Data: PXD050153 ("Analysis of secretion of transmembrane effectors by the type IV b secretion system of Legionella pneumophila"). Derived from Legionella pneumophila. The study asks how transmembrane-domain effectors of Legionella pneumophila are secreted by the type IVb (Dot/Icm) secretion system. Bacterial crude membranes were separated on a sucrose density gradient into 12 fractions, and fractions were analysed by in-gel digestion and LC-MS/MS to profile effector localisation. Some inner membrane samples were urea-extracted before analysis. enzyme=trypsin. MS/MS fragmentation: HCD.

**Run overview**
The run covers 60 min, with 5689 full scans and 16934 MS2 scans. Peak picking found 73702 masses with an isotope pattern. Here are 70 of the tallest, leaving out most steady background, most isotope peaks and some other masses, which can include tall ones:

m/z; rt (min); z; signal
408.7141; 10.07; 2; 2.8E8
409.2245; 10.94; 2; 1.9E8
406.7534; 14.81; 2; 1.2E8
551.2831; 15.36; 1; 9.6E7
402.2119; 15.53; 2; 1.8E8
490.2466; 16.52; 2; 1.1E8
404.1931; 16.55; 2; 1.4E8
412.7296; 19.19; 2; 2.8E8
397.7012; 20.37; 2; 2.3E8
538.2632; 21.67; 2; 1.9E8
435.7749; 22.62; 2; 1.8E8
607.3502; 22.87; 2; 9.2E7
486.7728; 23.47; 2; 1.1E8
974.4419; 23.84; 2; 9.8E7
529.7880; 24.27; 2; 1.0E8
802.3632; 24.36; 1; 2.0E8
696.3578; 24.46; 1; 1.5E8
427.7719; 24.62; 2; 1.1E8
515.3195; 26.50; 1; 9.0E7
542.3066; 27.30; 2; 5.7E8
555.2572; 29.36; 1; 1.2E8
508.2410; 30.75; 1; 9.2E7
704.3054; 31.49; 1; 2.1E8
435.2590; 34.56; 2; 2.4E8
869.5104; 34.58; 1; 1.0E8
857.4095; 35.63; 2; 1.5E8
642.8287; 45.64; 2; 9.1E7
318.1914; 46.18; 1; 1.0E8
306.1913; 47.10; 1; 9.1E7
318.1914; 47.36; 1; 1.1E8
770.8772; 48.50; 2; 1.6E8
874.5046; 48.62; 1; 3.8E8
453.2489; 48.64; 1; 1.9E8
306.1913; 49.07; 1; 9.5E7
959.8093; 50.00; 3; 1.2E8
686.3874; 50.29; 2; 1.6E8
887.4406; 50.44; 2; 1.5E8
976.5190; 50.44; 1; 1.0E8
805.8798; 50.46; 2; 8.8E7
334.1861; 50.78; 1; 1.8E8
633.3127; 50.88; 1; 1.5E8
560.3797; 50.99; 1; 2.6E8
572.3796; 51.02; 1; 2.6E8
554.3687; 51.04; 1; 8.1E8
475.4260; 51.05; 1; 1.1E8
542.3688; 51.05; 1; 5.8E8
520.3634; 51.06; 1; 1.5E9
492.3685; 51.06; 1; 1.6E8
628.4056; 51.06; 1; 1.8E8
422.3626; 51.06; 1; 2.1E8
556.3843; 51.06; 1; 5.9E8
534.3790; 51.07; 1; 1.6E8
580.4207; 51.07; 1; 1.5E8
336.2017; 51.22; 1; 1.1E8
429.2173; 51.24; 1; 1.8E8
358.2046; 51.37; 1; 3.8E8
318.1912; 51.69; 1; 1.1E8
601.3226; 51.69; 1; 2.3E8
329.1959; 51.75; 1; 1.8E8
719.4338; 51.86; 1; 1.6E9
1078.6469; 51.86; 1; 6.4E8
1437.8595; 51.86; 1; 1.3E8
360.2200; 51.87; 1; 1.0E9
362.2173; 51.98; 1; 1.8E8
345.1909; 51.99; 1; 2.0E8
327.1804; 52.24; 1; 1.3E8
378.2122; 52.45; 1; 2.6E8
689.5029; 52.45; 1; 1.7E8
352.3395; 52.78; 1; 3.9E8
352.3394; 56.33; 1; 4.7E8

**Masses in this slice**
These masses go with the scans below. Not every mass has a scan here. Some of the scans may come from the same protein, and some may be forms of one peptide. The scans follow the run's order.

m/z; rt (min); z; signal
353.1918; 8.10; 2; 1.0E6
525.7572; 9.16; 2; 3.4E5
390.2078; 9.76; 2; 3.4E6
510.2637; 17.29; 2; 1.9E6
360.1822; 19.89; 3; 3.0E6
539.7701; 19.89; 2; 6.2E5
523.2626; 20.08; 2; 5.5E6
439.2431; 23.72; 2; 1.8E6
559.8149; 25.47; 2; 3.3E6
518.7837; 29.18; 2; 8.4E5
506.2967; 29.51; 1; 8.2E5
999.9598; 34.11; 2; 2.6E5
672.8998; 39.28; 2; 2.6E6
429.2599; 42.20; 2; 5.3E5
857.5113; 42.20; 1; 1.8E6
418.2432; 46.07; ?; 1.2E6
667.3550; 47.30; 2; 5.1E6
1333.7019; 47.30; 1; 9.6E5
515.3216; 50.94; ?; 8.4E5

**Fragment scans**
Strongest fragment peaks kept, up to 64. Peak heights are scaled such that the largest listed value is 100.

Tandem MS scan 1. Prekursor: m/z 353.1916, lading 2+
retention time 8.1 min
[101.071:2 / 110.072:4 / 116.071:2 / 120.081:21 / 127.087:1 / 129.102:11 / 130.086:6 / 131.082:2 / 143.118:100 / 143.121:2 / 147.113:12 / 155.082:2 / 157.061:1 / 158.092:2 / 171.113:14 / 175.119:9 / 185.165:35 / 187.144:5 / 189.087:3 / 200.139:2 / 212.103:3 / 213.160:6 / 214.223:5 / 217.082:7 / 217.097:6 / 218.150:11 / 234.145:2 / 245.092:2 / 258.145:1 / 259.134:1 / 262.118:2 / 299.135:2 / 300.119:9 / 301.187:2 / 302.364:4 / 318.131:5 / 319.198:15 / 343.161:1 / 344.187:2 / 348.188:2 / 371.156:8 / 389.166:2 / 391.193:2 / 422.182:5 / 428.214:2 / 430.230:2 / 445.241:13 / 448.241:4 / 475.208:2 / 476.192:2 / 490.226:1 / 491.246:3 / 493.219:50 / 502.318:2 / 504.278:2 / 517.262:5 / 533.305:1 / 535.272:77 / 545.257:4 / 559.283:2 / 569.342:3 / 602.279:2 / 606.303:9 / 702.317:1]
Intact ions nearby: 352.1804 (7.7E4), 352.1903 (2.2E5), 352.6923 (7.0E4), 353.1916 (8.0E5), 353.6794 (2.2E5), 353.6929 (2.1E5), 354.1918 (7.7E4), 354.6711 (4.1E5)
Best candidate: GLSETAK
How sure: confident
Could also be: none
Source protein: DotO (dotO, O54567)
Assignments: 129.102 y1-H2O, 130.086 y1-NH3, 143.118 a2, 147.113 y1, 171.113 b2, 189.087 int. SE-CO, 200.139 y2-H2O, 217.082 int. SE, 218.150 y2, 258.145 b3, 259.134 y5-H2O^2+, 300.119 int. SET-H2O, 301.187 y3-H2O, 318.131 int. SET, 319.198 y3, 344.187 prec-H2O^2+, 389.166 int. SETA, 430.230 y4-H2O, 448.241 y4, 517.262 y5-H2O, 535.272 y5

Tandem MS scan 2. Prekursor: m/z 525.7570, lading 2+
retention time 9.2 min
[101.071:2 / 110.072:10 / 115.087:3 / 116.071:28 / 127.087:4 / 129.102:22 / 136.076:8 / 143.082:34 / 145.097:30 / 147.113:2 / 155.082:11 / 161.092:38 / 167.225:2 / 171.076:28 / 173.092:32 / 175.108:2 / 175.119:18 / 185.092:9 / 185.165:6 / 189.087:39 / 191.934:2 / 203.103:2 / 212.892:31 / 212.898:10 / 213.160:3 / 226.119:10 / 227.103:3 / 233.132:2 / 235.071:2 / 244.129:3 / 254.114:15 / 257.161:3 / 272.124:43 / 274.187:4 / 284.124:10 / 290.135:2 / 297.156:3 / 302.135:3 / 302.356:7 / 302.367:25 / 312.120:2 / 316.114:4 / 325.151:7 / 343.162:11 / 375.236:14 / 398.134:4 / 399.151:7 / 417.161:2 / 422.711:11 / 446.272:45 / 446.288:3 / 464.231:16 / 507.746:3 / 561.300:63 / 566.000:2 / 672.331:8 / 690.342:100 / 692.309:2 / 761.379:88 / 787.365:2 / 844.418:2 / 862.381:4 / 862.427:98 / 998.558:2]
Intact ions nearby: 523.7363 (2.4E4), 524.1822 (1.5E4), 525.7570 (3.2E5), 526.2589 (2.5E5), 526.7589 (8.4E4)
Best candidate: STTAEDATVR
How sure: confident
Could also be: none
Source protein: DotO (dotO, O54567)
Assignments: 145.097 int. TA-CO, 155.082 int. TA-H2O, 161.092 a2, 171.076 b2-H2O, 173.092 int. TA, 175.108 int. TT-CO, 175.119 y1, 185.092 int. TT-H2O, 189.087 b2, 203.103 int. TT, 257.161 y2-NH3, 272.124 b3-H2O, 274.187 y2, 284.124 int. TAE-H2O, 290.135 b3, 302.135 int. TAE, 316.114 int. AED, 343.162 b4-H2O, 375.236 y3, 417.161 int. TAED, 422.711 y8-H2O^2+, 446.272 y4, 561.300 y5, 672.331 y6-H2O, 690.342 y6, 761.379 y7, 844.418 y8-H2O, 862.427 y8

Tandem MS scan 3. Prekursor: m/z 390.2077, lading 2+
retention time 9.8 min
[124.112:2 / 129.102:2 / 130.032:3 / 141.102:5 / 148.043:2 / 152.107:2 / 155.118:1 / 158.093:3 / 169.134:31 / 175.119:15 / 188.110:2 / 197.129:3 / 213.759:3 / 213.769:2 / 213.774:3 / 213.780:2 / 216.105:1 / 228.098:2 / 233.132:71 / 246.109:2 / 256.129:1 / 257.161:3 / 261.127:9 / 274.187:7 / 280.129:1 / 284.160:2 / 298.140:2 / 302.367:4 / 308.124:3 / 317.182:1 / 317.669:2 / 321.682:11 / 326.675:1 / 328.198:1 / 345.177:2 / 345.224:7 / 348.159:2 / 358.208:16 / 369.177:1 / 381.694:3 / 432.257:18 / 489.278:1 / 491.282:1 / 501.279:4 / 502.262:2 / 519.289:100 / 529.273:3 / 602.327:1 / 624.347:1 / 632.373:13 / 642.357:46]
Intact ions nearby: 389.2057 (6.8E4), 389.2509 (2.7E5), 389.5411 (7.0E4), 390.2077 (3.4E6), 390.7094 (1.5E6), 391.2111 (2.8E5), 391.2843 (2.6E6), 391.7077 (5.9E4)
Best candidate: M(+15.99)ISSAVR
How sure: confident
Could also be: none
Source protein: DotO (dotO, O54567)
Assignments: 158.093 y1-NH3, 175.119 y1, 197.129 b2-CH4SO, 228.098 int. SSA-H2O, 233.132 a2, 246.109 int. SSA, 257.161 y2-NH3, 261.127 b2, 274.187 y2, 284.160 b3-CH4SO, 328.198 y3-NH3, 345.177 int. SSAV, 345.224 y3, 348.159 b3, 358.208 prec-CH4SO^2+, 381.694 prec-NH3^2+, 432.257 y4, 501.279 y5-H2O, 502.262 y5-NH3, 519.289 y5, 632.373 y6

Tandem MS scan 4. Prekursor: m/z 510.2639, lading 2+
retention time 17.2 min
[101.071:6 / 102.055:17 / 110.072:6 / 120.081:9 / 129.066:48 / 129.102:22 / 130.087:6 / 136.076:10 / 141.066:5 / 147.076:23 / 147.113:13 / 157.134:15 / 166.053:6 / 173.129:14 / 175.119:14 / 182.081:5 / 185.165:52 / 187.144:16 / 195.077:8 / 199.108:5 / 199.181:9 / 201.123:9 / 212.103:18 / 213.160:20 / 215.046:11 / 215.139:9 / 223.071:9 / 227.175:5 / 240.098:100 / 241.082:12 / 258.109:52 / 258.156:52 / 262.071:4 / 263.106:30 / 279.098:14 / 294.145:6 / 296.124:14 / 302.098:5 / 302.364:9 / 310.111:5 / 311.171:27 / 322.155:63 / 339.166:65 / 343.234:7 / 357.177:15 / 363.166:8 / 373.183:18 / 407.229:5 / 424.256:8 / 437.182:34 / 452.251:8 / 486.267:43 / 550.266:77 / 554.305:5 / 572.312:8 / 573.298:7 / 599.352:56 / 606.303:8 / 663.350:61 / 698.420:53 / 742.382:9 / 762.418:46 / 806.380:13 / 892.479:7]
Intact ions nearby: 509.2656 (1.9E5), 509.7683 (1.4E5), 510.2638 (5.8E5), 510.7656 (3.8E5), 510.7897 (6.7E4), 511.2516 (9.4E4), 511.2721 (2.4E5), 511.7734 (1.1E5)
Best candidate: EQVIIDM(+15.99)R
How sure: confident
Could also be: none
Source protein: DotO (dotO, O54567)
Assignments: 101.071 imm. Q, 102.055 a1, 175.119 y1, 185.165 int. VI-CO, 199.181 int. II-CO, 213.160 int. VI, 227.175 int. II, 240.098 b2-H2O, 241.082 b2-NH3, 258.109 b2, 258.156 y2-CH4SO, 322.155 y2, 339.166 b3-H2O, 357.177 b3, 373.183 y3-CH4SO, 437.182 y3, 452.251 b4-H2O, 486.267 y4-CH4SO, 550.266 y4, 599.352 y5-CH4SO, 663.350 y5, 698.420 y6-CH4SO, 762.418 y6

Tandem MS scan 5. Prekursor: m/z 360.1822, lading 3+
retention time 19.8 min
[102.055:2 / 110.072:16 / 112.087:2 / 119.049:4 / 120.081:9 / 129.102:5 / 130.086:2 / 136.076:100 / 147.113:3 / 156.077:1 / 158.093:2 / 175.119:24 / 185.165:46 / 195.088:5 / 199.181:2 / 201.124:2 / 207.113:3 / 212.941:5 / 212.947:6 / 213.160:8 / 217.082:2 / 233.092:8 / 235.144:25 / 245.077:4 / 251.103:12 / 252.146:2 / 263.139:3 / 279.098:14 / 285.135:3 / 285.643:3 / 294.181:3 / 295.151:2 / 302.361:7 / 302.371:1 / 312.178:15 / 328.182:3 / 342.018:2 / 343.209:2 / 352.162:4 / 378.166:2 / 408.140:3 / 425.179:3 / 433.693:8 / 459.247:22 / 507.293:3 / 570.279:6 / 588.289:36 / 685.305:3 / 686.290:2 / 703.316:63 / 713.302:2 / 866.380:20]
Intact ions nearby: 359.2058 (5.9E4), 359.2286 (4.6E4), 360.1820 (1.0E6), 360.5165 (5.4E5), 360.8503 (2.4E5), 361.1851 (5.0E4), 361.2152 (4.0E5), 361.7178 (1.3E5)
Best candidate: IVYDEFHR
How sure: confident
Could also be: none
Source protein: DotO (dotO, O54567)
Assignments: 102.055 imm. E, 110.072 imm. H, 112.087 imm. R-NH3, 120.081 imm. F, 136.076 imm. Y, 158.093 y1-NH3, 175.119 y1, 185.165 a2, 213.160 b2, 217.082 int. DE-CO, 235.144 int. VY-CO, 245.077 int. DE, 251.103 int. YD-CO, 263.139 int. VY, 279.098 int. YD, 285.135 int. FH, 285.643 y4-H2O^2+, 295.151 y2-NH3, 312.178 y2, 352.162 y5^2+, 378.166 int. VYD, 408.140 int. YDE, 425.179 y6-NH3^2+, 433.693 y6^2+, 459.247 y3, 570.279 y4-H2O, 588.289 y4, 685.305 y5-H2O, 686.290 y5-NH3, 703.316 y5, 866.380 y6

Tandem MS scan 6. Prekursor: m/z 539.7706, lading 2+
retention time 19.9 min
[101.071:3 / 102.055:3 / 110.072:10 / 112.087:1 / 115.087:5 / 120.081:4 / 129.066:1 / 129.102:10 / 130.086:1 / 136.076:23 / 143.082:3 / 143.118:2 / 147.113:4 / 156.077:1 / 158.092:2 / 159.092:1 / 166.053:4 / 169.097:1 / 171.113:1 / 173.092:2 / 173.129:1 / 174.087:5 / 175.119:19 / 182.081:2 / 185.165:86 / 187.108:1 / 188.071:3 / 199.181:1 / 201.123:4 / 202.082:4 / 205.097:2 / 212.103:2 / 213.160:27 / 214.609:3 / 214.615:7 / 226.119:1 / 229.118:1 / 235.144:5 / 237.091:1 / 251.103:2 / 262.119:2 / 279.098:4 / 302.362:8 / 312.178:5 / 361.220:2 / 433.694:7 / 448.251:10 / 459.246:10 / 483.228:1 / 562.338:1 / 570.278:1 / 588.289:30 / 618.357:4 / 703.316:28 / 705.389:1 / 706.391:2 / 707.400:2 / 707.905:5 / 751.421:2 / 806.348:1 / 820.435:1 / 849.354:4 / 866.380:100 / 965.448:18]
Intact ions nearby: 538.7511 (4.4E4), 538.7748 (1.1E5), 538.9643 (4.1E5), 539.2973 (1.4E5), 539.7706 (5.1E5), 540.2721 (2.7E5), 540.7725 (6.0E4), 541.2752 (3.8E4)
The same neutral mass as scan 5, in a different charge state and at about the same time. The peaks in common include that scan's b2, y1, y2, y3, y4, y5, y6 and y6^2+.
Best candidate: IVYDEFHR
How sure: confident
Could also be: none
Source protein: DotO (dotO, O54567)
Assignments: 102.055 imm. E, 110.072 imm. H, 112.087 imm. R-NH3, 120.081 imm. F, 136.076 imm. Y, 158.092 y1-NH3, 175.119 y1, 185.165 a2, 213.160 b2, 251.103 int. YD-CO, 279.098 int. YD, 312.178 y2, 433.694 y6^2+, 459.246 y3, 483.228 y7^2+, 570.278 y4-H2O, 588.289 y4, 703.316 y5, 849.354 y6-NH3, 866.380 y6, 965.448 y7

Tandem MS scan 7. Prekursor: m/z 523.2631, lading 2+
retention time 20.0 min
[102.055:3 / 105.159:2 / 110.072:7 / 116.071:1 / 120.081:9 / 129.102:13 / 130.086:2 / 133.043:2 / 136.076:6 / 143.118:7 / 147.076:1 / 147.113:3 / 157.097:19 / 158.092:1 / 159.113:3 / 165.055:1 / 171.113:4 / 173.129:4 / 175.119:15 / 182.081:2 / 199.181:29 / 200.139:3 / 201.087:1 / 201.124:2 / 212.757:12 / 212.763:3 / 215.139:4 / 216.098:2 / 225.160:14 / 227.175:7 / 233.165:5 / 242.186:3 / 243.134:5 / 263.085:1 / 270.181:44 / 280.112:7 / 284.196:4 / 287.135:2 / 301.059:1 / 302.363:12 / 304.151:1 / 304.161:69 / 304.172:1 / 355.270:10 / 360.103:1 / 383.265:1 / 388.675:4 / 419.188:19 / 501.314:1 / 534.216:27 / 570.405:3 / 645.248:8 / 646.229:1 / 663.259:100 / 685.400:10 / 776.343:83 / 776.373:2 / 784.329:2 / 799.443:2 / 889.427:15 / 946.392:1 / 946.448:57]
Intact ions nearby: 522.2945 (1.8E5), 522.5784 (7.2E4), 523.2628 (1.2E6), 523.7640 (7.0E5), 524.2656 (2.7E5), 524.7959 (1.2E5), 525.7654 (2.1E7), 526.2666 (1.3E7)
Best candidate: VGLIEDDER
How sure: confident
Could also be: none
Source protein: DotO (dotO, O54567)
Assignments: 102.055 imm. E, 129.102 a2, 143.118 int. GL-CO, 157.097 b2, 158.092 y1-NH3, 171.113 int. GL, 175.119 y1, 199.181 int. LI-CO, 215.139 int. IE-CO, 227.175 int. LI, 242.186 a3, 243.134 int. IE, 270.181 b3, 284.196 int. GLI, 287.135 y2-NH3, 304.161 y2, 355.270 a4, 360.103 int. EDD, 383.265 b4, 388.675 y6^2+, 419.188 y3, 534.216 y4, 645.248 y5-H2O, 646.229 y5-NH3, 663.259 y5, 776.343 y6, 889.427 y7, 946.448 y8

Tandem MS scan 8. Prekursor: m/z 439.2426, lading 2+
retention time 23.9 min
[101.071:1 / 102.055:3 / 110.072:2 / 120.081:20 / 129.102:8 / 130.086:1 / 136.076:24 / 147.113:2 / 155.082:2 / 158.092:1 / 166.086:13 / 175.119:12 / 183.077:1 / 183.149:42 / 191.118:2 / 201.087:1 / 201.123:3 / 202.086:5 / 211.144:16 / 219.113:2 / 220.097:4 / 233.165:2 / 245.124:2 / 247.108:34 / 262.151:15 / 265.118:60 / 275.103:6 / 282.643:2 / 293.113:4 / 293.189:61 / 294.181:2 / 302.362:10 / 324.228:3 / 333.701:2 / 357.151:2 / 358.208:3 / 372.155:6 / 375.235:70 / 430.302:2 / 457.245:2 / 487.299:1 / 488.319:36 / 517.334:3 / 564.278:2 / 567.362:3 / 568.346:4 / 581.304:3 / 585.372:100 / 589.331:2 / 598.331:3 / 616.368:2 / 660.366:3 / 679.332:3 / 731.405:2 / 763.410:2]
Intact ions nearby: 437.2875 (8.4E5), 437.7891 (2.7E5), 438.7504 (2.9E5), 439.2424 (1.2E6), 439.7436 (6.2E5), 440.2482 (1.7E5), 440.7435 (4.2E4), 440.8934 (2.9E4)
Best candidate: EYPILSR
How sure: fairly confident
Could also be: none
Source protein: DotO (dotO, O54567)
Assignments: 102.055 a1, 136.076 imm. Y, 158.092 y1-NH3, 175.119 y1, 183.149 int. PI-CO, 201.123 int. LS, 211.144 int. PI, 245.124 y2-NH3, 262.151 y2, 265.118 a2, 275.103 b2-H2O, 293.113 b2, 293.189 y5^2+, 324.228 int. PIL, 358.208 y3-NH3, 372.155 b3-H2O, 375.235 y3, 488.319 y4, 567.362 y5-H2O, 568.346 y5-NH3, 585.372 y5, 731.405 y6-NH3

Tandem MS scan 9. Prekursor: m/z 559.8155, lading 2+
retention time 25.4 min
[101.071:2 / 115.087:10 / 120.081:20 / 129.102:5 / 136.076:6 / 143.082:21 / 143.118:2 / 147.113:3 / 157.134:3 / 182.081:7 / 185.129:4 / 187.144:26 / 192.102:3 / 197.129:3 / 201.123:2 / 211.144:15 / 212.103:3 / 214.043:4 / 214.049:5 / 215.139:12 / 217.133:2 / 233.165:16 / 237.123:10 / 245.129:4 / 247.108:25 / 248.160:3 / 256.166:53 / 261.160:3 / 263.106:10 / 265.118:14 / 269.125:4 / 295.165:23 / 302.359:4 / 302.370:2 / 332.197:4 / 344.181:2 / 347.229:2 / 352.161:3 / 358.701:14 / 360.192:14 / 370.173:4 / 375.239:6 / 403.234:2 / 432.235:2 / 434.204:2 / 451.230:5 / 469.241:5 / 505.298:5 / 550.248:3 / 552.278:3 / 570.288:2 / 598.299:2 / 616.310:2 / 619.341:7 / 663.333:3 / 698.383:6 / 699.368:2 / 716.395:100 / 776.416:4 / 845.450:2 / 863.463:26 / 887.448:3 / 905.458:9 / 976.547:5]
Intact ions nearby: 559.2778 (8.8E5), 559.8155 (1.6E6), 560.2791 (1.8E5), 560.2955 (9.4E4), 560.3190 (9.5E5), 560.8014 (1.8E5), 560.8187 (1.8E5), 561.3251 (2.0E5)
Best candidate: AALFPNGTVTK
How sure: confident
Could also be: none
Source protein: DotO (dotO, O54567)
Assignments: 115.087 a2, 120.081 imm. F, 129.102 y1-H2O, 143.082 b2, 147.113 y1, 157.134 int. AL-CO, 185.129 int. AL, 201.123 int. TV, 212.103 int. PN, 217.133 int. FP-CO, 233.165 int. LF-CO, 245.129 int. FP, 248.160 y2, 256.166 b3, 261.160 int. LF, 269.125 int. PNG, 332.197 int. ALF, 347.229 y3, 358.701 y7^2+, 370.173 int. PNGT, 375.239 a4, 403.234 b4, 432.235 y8^2+, 469.241 int. PNGTV, 505.298 y5, 570.288 int. PNGTVT, 619.341 y6, 698.383 y7-H2O, 699.368 y7-NH3, 716.395 y7, 845.450 y8-H2O, 863.463 y8, 976.547 y9

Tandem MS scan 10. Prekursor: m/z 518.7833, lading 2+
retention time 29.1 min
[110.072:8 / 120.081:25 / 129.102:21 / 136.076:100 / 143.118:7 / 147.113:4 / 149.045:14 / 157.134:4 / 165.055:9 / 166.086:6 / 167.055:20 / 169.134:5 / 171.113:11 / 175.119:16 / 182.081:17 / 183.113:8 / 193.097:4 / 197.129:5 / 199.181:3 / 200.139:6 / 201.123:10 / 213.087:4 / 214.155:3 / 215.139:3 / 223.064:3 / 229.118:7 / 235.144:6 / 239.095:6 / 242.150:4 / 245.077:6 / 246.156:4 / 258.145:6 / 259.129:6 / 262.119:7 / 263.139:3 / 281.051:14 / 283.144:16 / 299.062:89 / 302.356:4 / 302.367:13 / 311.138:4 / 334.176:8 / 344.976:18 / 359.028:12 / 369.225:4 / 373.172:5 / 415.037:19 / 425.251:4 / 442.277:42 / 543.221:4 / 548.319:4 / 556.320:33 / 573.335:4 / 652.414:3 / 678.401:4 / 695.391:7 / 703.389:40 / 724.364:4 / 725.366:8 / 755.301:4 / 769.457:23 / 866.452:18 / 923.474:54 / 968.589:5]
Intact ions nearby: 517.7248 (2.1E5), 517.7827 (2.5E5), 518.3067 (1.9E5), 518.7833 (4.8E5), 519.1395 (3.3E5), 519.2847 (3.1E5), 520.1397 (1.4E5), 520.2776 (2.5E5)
Best candidate: IGYFNPVAR
How sure: confident
Could also be: none
Source protein: Small ribosomal subunit protein bS16 (rpsP, Q5ZYH3)
Assignments: 120.081 imm. F, 136.076 imm. Y, 143.118 a2, 169.134 int. PV-CO, 171.113 b2, 175.119 y1, 197.129 int. PV, 246.156 y2, 262.119 int. FN, 283.144 int. YF-CO, 311.138 int. YF, 334.176 b3, 425.251 y4-NH3, 442.277 y4, 556.320 y5, 703.389 y6, 866.452 y7, 923.474 y8

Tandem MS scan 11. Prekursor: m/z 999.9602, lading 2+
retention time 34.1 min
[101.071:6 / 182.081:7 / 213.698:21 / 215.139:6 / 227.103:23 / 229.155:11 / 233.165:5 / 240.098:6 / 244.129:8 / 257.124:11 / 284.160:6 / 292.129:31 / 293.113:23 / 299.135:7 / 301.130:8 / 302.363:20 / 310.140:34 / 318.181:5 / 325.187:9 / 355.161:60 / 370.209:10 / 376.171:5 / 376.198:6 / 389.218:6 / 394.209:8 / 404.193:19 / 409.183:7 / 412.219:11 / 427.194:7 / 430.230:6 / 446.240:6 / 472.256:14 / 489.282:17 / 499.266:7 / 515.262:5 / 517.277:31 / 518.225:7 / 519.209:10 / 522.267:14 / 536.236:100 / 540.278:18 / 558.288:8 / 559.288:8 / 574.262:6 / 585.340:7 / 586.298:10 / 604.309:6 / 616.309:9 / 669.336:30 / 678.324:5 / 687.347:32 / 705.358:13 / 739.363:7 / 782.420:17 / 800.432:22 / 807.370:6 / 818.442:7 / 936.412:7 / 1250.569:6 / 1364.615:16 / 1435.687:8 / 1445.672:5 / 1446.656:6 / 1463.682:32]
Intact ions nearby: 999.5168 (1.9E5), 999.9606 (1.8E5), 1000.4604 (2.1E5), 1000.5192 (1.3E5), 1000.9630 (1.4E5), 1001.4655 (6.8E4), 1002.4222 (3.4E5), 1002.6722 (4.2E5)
Best candidate: HYYLTEESLNNVPEQY
How sure: confident
Could also be: none
Source protein: DotO (dotO, O54567)
Assignments: 101.071 imm. Q, 182.081 y1, 292.129 y2-H2O, 293.113 y2-NH3, 301.130 b2, 310.140 y2, 355.161 int. PEQ, 518.225 y4-H2O, 519.209 y4-NH3, 536.236 y4, 678.324 b5, 807.370 b6, 936.412 b7, 1250.569 b10, 1364.615 b11, 1435.687 a12, 1445.672 b12-H2O, 1446.656 b12-NH3, 1463.682 b12

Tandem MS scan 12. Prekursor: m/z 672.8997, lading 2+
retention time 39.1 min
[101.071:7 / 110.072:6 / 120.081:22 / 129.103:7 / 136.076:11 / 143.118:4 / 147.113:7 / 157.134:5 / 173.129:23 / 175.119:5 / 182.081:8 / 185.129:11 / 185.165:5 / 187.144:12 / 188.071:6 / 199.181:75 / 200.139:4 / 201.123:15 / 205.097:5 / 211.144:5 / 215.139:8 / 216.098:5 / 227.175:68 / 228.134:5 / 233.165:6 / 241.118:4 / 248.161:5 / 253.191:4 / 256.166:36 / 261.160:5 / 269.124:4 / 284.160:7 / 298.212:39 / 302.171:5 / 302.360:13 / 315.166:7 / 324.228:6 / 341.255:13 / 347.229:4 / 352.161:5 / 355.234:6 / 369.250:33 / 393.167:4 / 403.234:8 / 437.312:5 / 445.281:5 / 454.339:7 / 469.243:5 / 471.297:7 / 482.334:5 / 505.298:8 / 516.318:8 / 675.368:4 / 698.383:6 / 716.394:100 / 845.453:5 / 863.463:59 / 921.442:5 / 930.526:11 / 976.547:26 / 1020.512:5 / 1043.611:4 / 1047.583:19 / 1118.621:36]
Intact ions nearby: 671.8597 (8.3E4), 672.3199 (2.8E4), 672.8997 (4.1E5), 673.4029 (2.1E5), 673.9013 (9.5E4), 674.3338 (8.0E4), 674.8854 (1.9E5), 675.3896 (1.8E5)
Relative to scan 9, this peptide measures about 226.17 Da heavier. The peaks in common include that scan's y1, y2, y3, y5, y7, y8 and y9. Moved by the same mass: that scan's b2 to 369.250 (b4 here), b3 to 482.334 (b5 here).
Best candidate: LLAALFPNGTVTK
How sure: confident
Could also be: none
Source protein: DotO (dotO, O54567)
Assignments: 120.081 imm. F, 129.103 y1-H2O, 147.113 y1, 157.134 int. LA-CO, 173.129 int. TV-CO, 185.129 int. LA, 199.181 a2, 201.123 int. TV, 227.175 b2, 233.165 int. LF-CO, 248.161 y2, 256.166 int. LAA, 261.160 int. LF, 269.124 int. PNG, 284.160 int. TVT-H2O, 298.212 b3, 302.171 int. TVT, 341.255 a4, 347.229 y3, 369.250 b4, 403.234 int. AALF, 454.339 a5, 469.243 int. PNGTV, 482.334 b5, 505.298 y5, 698.383 y7-H2O, 716.394 y7, 845.453 y8-H2O, 863.463 y8, 976.547 y9, 1047.583 y10, 1118.621 y11

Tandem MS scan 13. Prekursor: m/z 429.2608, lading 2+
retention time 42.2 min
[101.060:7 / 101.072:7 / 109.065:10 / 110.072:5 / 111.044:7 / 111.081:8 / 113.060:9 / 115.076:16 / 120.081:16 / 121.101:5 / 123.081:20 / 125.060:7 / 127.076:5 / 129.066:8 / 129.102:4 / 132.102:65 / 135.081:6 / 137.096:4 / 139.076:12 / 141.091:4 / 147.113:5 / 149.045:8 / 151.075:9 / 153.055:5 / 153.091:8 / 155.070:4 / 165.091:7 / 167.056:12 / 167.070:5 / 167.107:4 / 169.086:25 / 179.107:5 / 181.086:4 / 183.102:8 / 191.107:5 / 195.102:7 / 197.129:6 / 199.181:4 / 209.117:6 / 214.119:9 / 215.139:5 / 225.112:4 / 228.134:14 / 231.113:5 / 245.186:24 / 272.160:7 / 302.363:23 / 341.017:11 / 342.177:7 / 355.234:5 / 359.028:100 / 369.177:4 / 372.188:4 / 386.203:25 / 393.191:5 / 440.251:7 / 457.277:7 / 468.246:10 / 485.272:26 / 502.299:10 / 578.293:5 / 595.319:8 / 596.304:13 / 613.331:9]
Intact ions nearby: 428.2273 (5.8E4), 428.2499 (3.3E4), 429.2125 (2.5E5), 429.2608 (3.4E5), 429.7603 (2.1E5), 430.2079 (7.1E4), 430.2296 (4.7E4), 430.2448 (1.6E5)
Best candidate: TGINVQLL
How sure: confident
Could also be: none
Source protein: DotO (dotO, O54567)
Assignments: 101.072 imm. Q, 132.102 y1, 245.186 y2, 272.160 b3, 342.177 int. NVQ, 355.234 y3-H2O, 369.177 b4-NH3, 386.203 b4, 457.277 a5, 468.246 b5-NH3, 485.272 b5, 595.319 b6-H2O, 596.304 b6-NH3, 613.331 b6

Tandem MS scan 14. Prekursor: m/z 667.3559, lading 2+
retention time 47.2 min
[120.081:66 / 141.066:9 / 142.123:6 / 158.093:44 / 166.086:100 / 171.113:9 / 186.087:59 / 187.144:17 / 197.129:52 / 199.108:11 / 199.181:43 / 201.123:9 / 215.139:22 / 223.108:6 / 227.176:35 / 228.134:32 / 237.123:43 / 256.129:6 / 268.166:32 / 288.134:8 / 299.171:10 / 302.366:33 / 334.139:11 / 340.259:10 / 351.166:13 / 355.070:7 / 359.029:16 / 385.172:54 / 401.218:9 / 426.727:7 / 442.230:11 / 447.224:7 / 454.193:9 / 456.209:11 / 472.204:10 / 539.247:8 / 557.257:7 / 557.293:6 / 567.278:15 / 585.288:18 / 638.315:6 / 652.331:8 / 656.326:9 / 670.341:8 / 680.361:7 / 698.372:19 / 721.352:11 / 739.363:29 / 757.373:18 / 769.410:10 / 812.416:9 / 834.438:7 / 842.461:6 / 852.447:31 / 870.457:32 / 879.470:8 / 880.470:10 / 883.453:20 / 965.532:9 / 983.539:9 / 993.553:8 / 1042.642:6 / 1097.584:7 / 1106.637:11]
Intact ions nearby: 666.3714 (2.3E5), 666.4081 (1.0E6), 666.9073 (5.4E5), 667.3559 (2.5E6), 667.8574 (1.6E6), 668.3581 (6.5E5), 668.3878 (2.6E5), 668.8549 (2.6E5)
Best candidate: ITAPTGESLINAF
How sure: confident
Could also be: none
Source protein: DotO (dotO, O54567)
Assignments: 120.081 imm. F, 158.093 int. NA-CO, 166.086 y1, 171.113 int. PT-CO, 186.087 int. NA, 187.144 a2, 197.129 b2-H2O, 199.108 int. PT, 199.181 int. LI-CO, 201.123 int. SL, 215.139 b2, 227.176 int. LI, 228.134 int. IN, 237.123 y2, 256.129 int. PTG, 268.166 b3-H2O, 299.171 int. INA, 334.139 y3-NH3, 351.166 y3, 385.172 int. PTGE, 447.224 y4-NH3, 472.204 int. PTGES, 585.288 int. PTGESL, 652.331 b7-H2O, 670.341 b7, 739.363 b8-H2O, 757.373 b8, 842.461 a9, 852.447 b9-H2O, 870.457 b9, 965.532 b10-H2O, 983.539 b10, 1097.584 b11

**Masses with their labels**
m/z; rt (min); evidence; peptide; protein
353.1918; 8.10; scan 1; GLSETAK; dotO
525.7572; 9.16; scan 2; STTAEDATVR; dotO
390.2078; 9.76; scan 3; M(+15.99)ISSAVR; dotO
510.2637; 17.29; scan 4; EQVIIDM(+15.99)R; dotO
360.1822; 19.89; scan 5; IVYDEFHR; dotO
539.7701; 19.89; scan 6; IVYDEFHR; dotO
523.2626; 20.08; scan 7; VGLIEDDER; dotO
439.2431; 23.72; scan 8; EYPILSR; dotO
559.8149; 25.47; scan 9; AALFPNGTVTK; dotO
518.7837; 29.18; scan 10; IGYFNPVAR; rpsP
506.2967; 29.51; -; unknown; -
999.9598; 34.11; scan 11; HYYLTEESLNNVPEQY; dotO
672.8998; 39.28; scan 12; LLAALFPNGTVTK; dotO
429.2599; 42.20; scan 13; TGINVQLL; dotO
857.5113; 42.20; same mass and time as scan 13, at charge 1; TGINVQLL; dotO
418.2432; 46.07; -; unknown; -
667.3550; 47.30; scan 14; ITAPTGESLINAF; dotO
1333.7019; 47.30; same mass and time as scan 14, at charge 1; ITAPTGESLINAF; dotO
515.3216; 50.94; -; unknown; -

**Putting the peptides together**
- Scans 1, 2, 3, 4, 5, 6, 7, 8, 9, 11, 12, 13 and 14: 12 peptides of DotO (dotO, O54567). These scans cover residues 694-706, 709-722, 767-782, 800-807, 816-823, 872-878, 903-910, 923-932, 947-959 and 972-980 of its 1009 residues.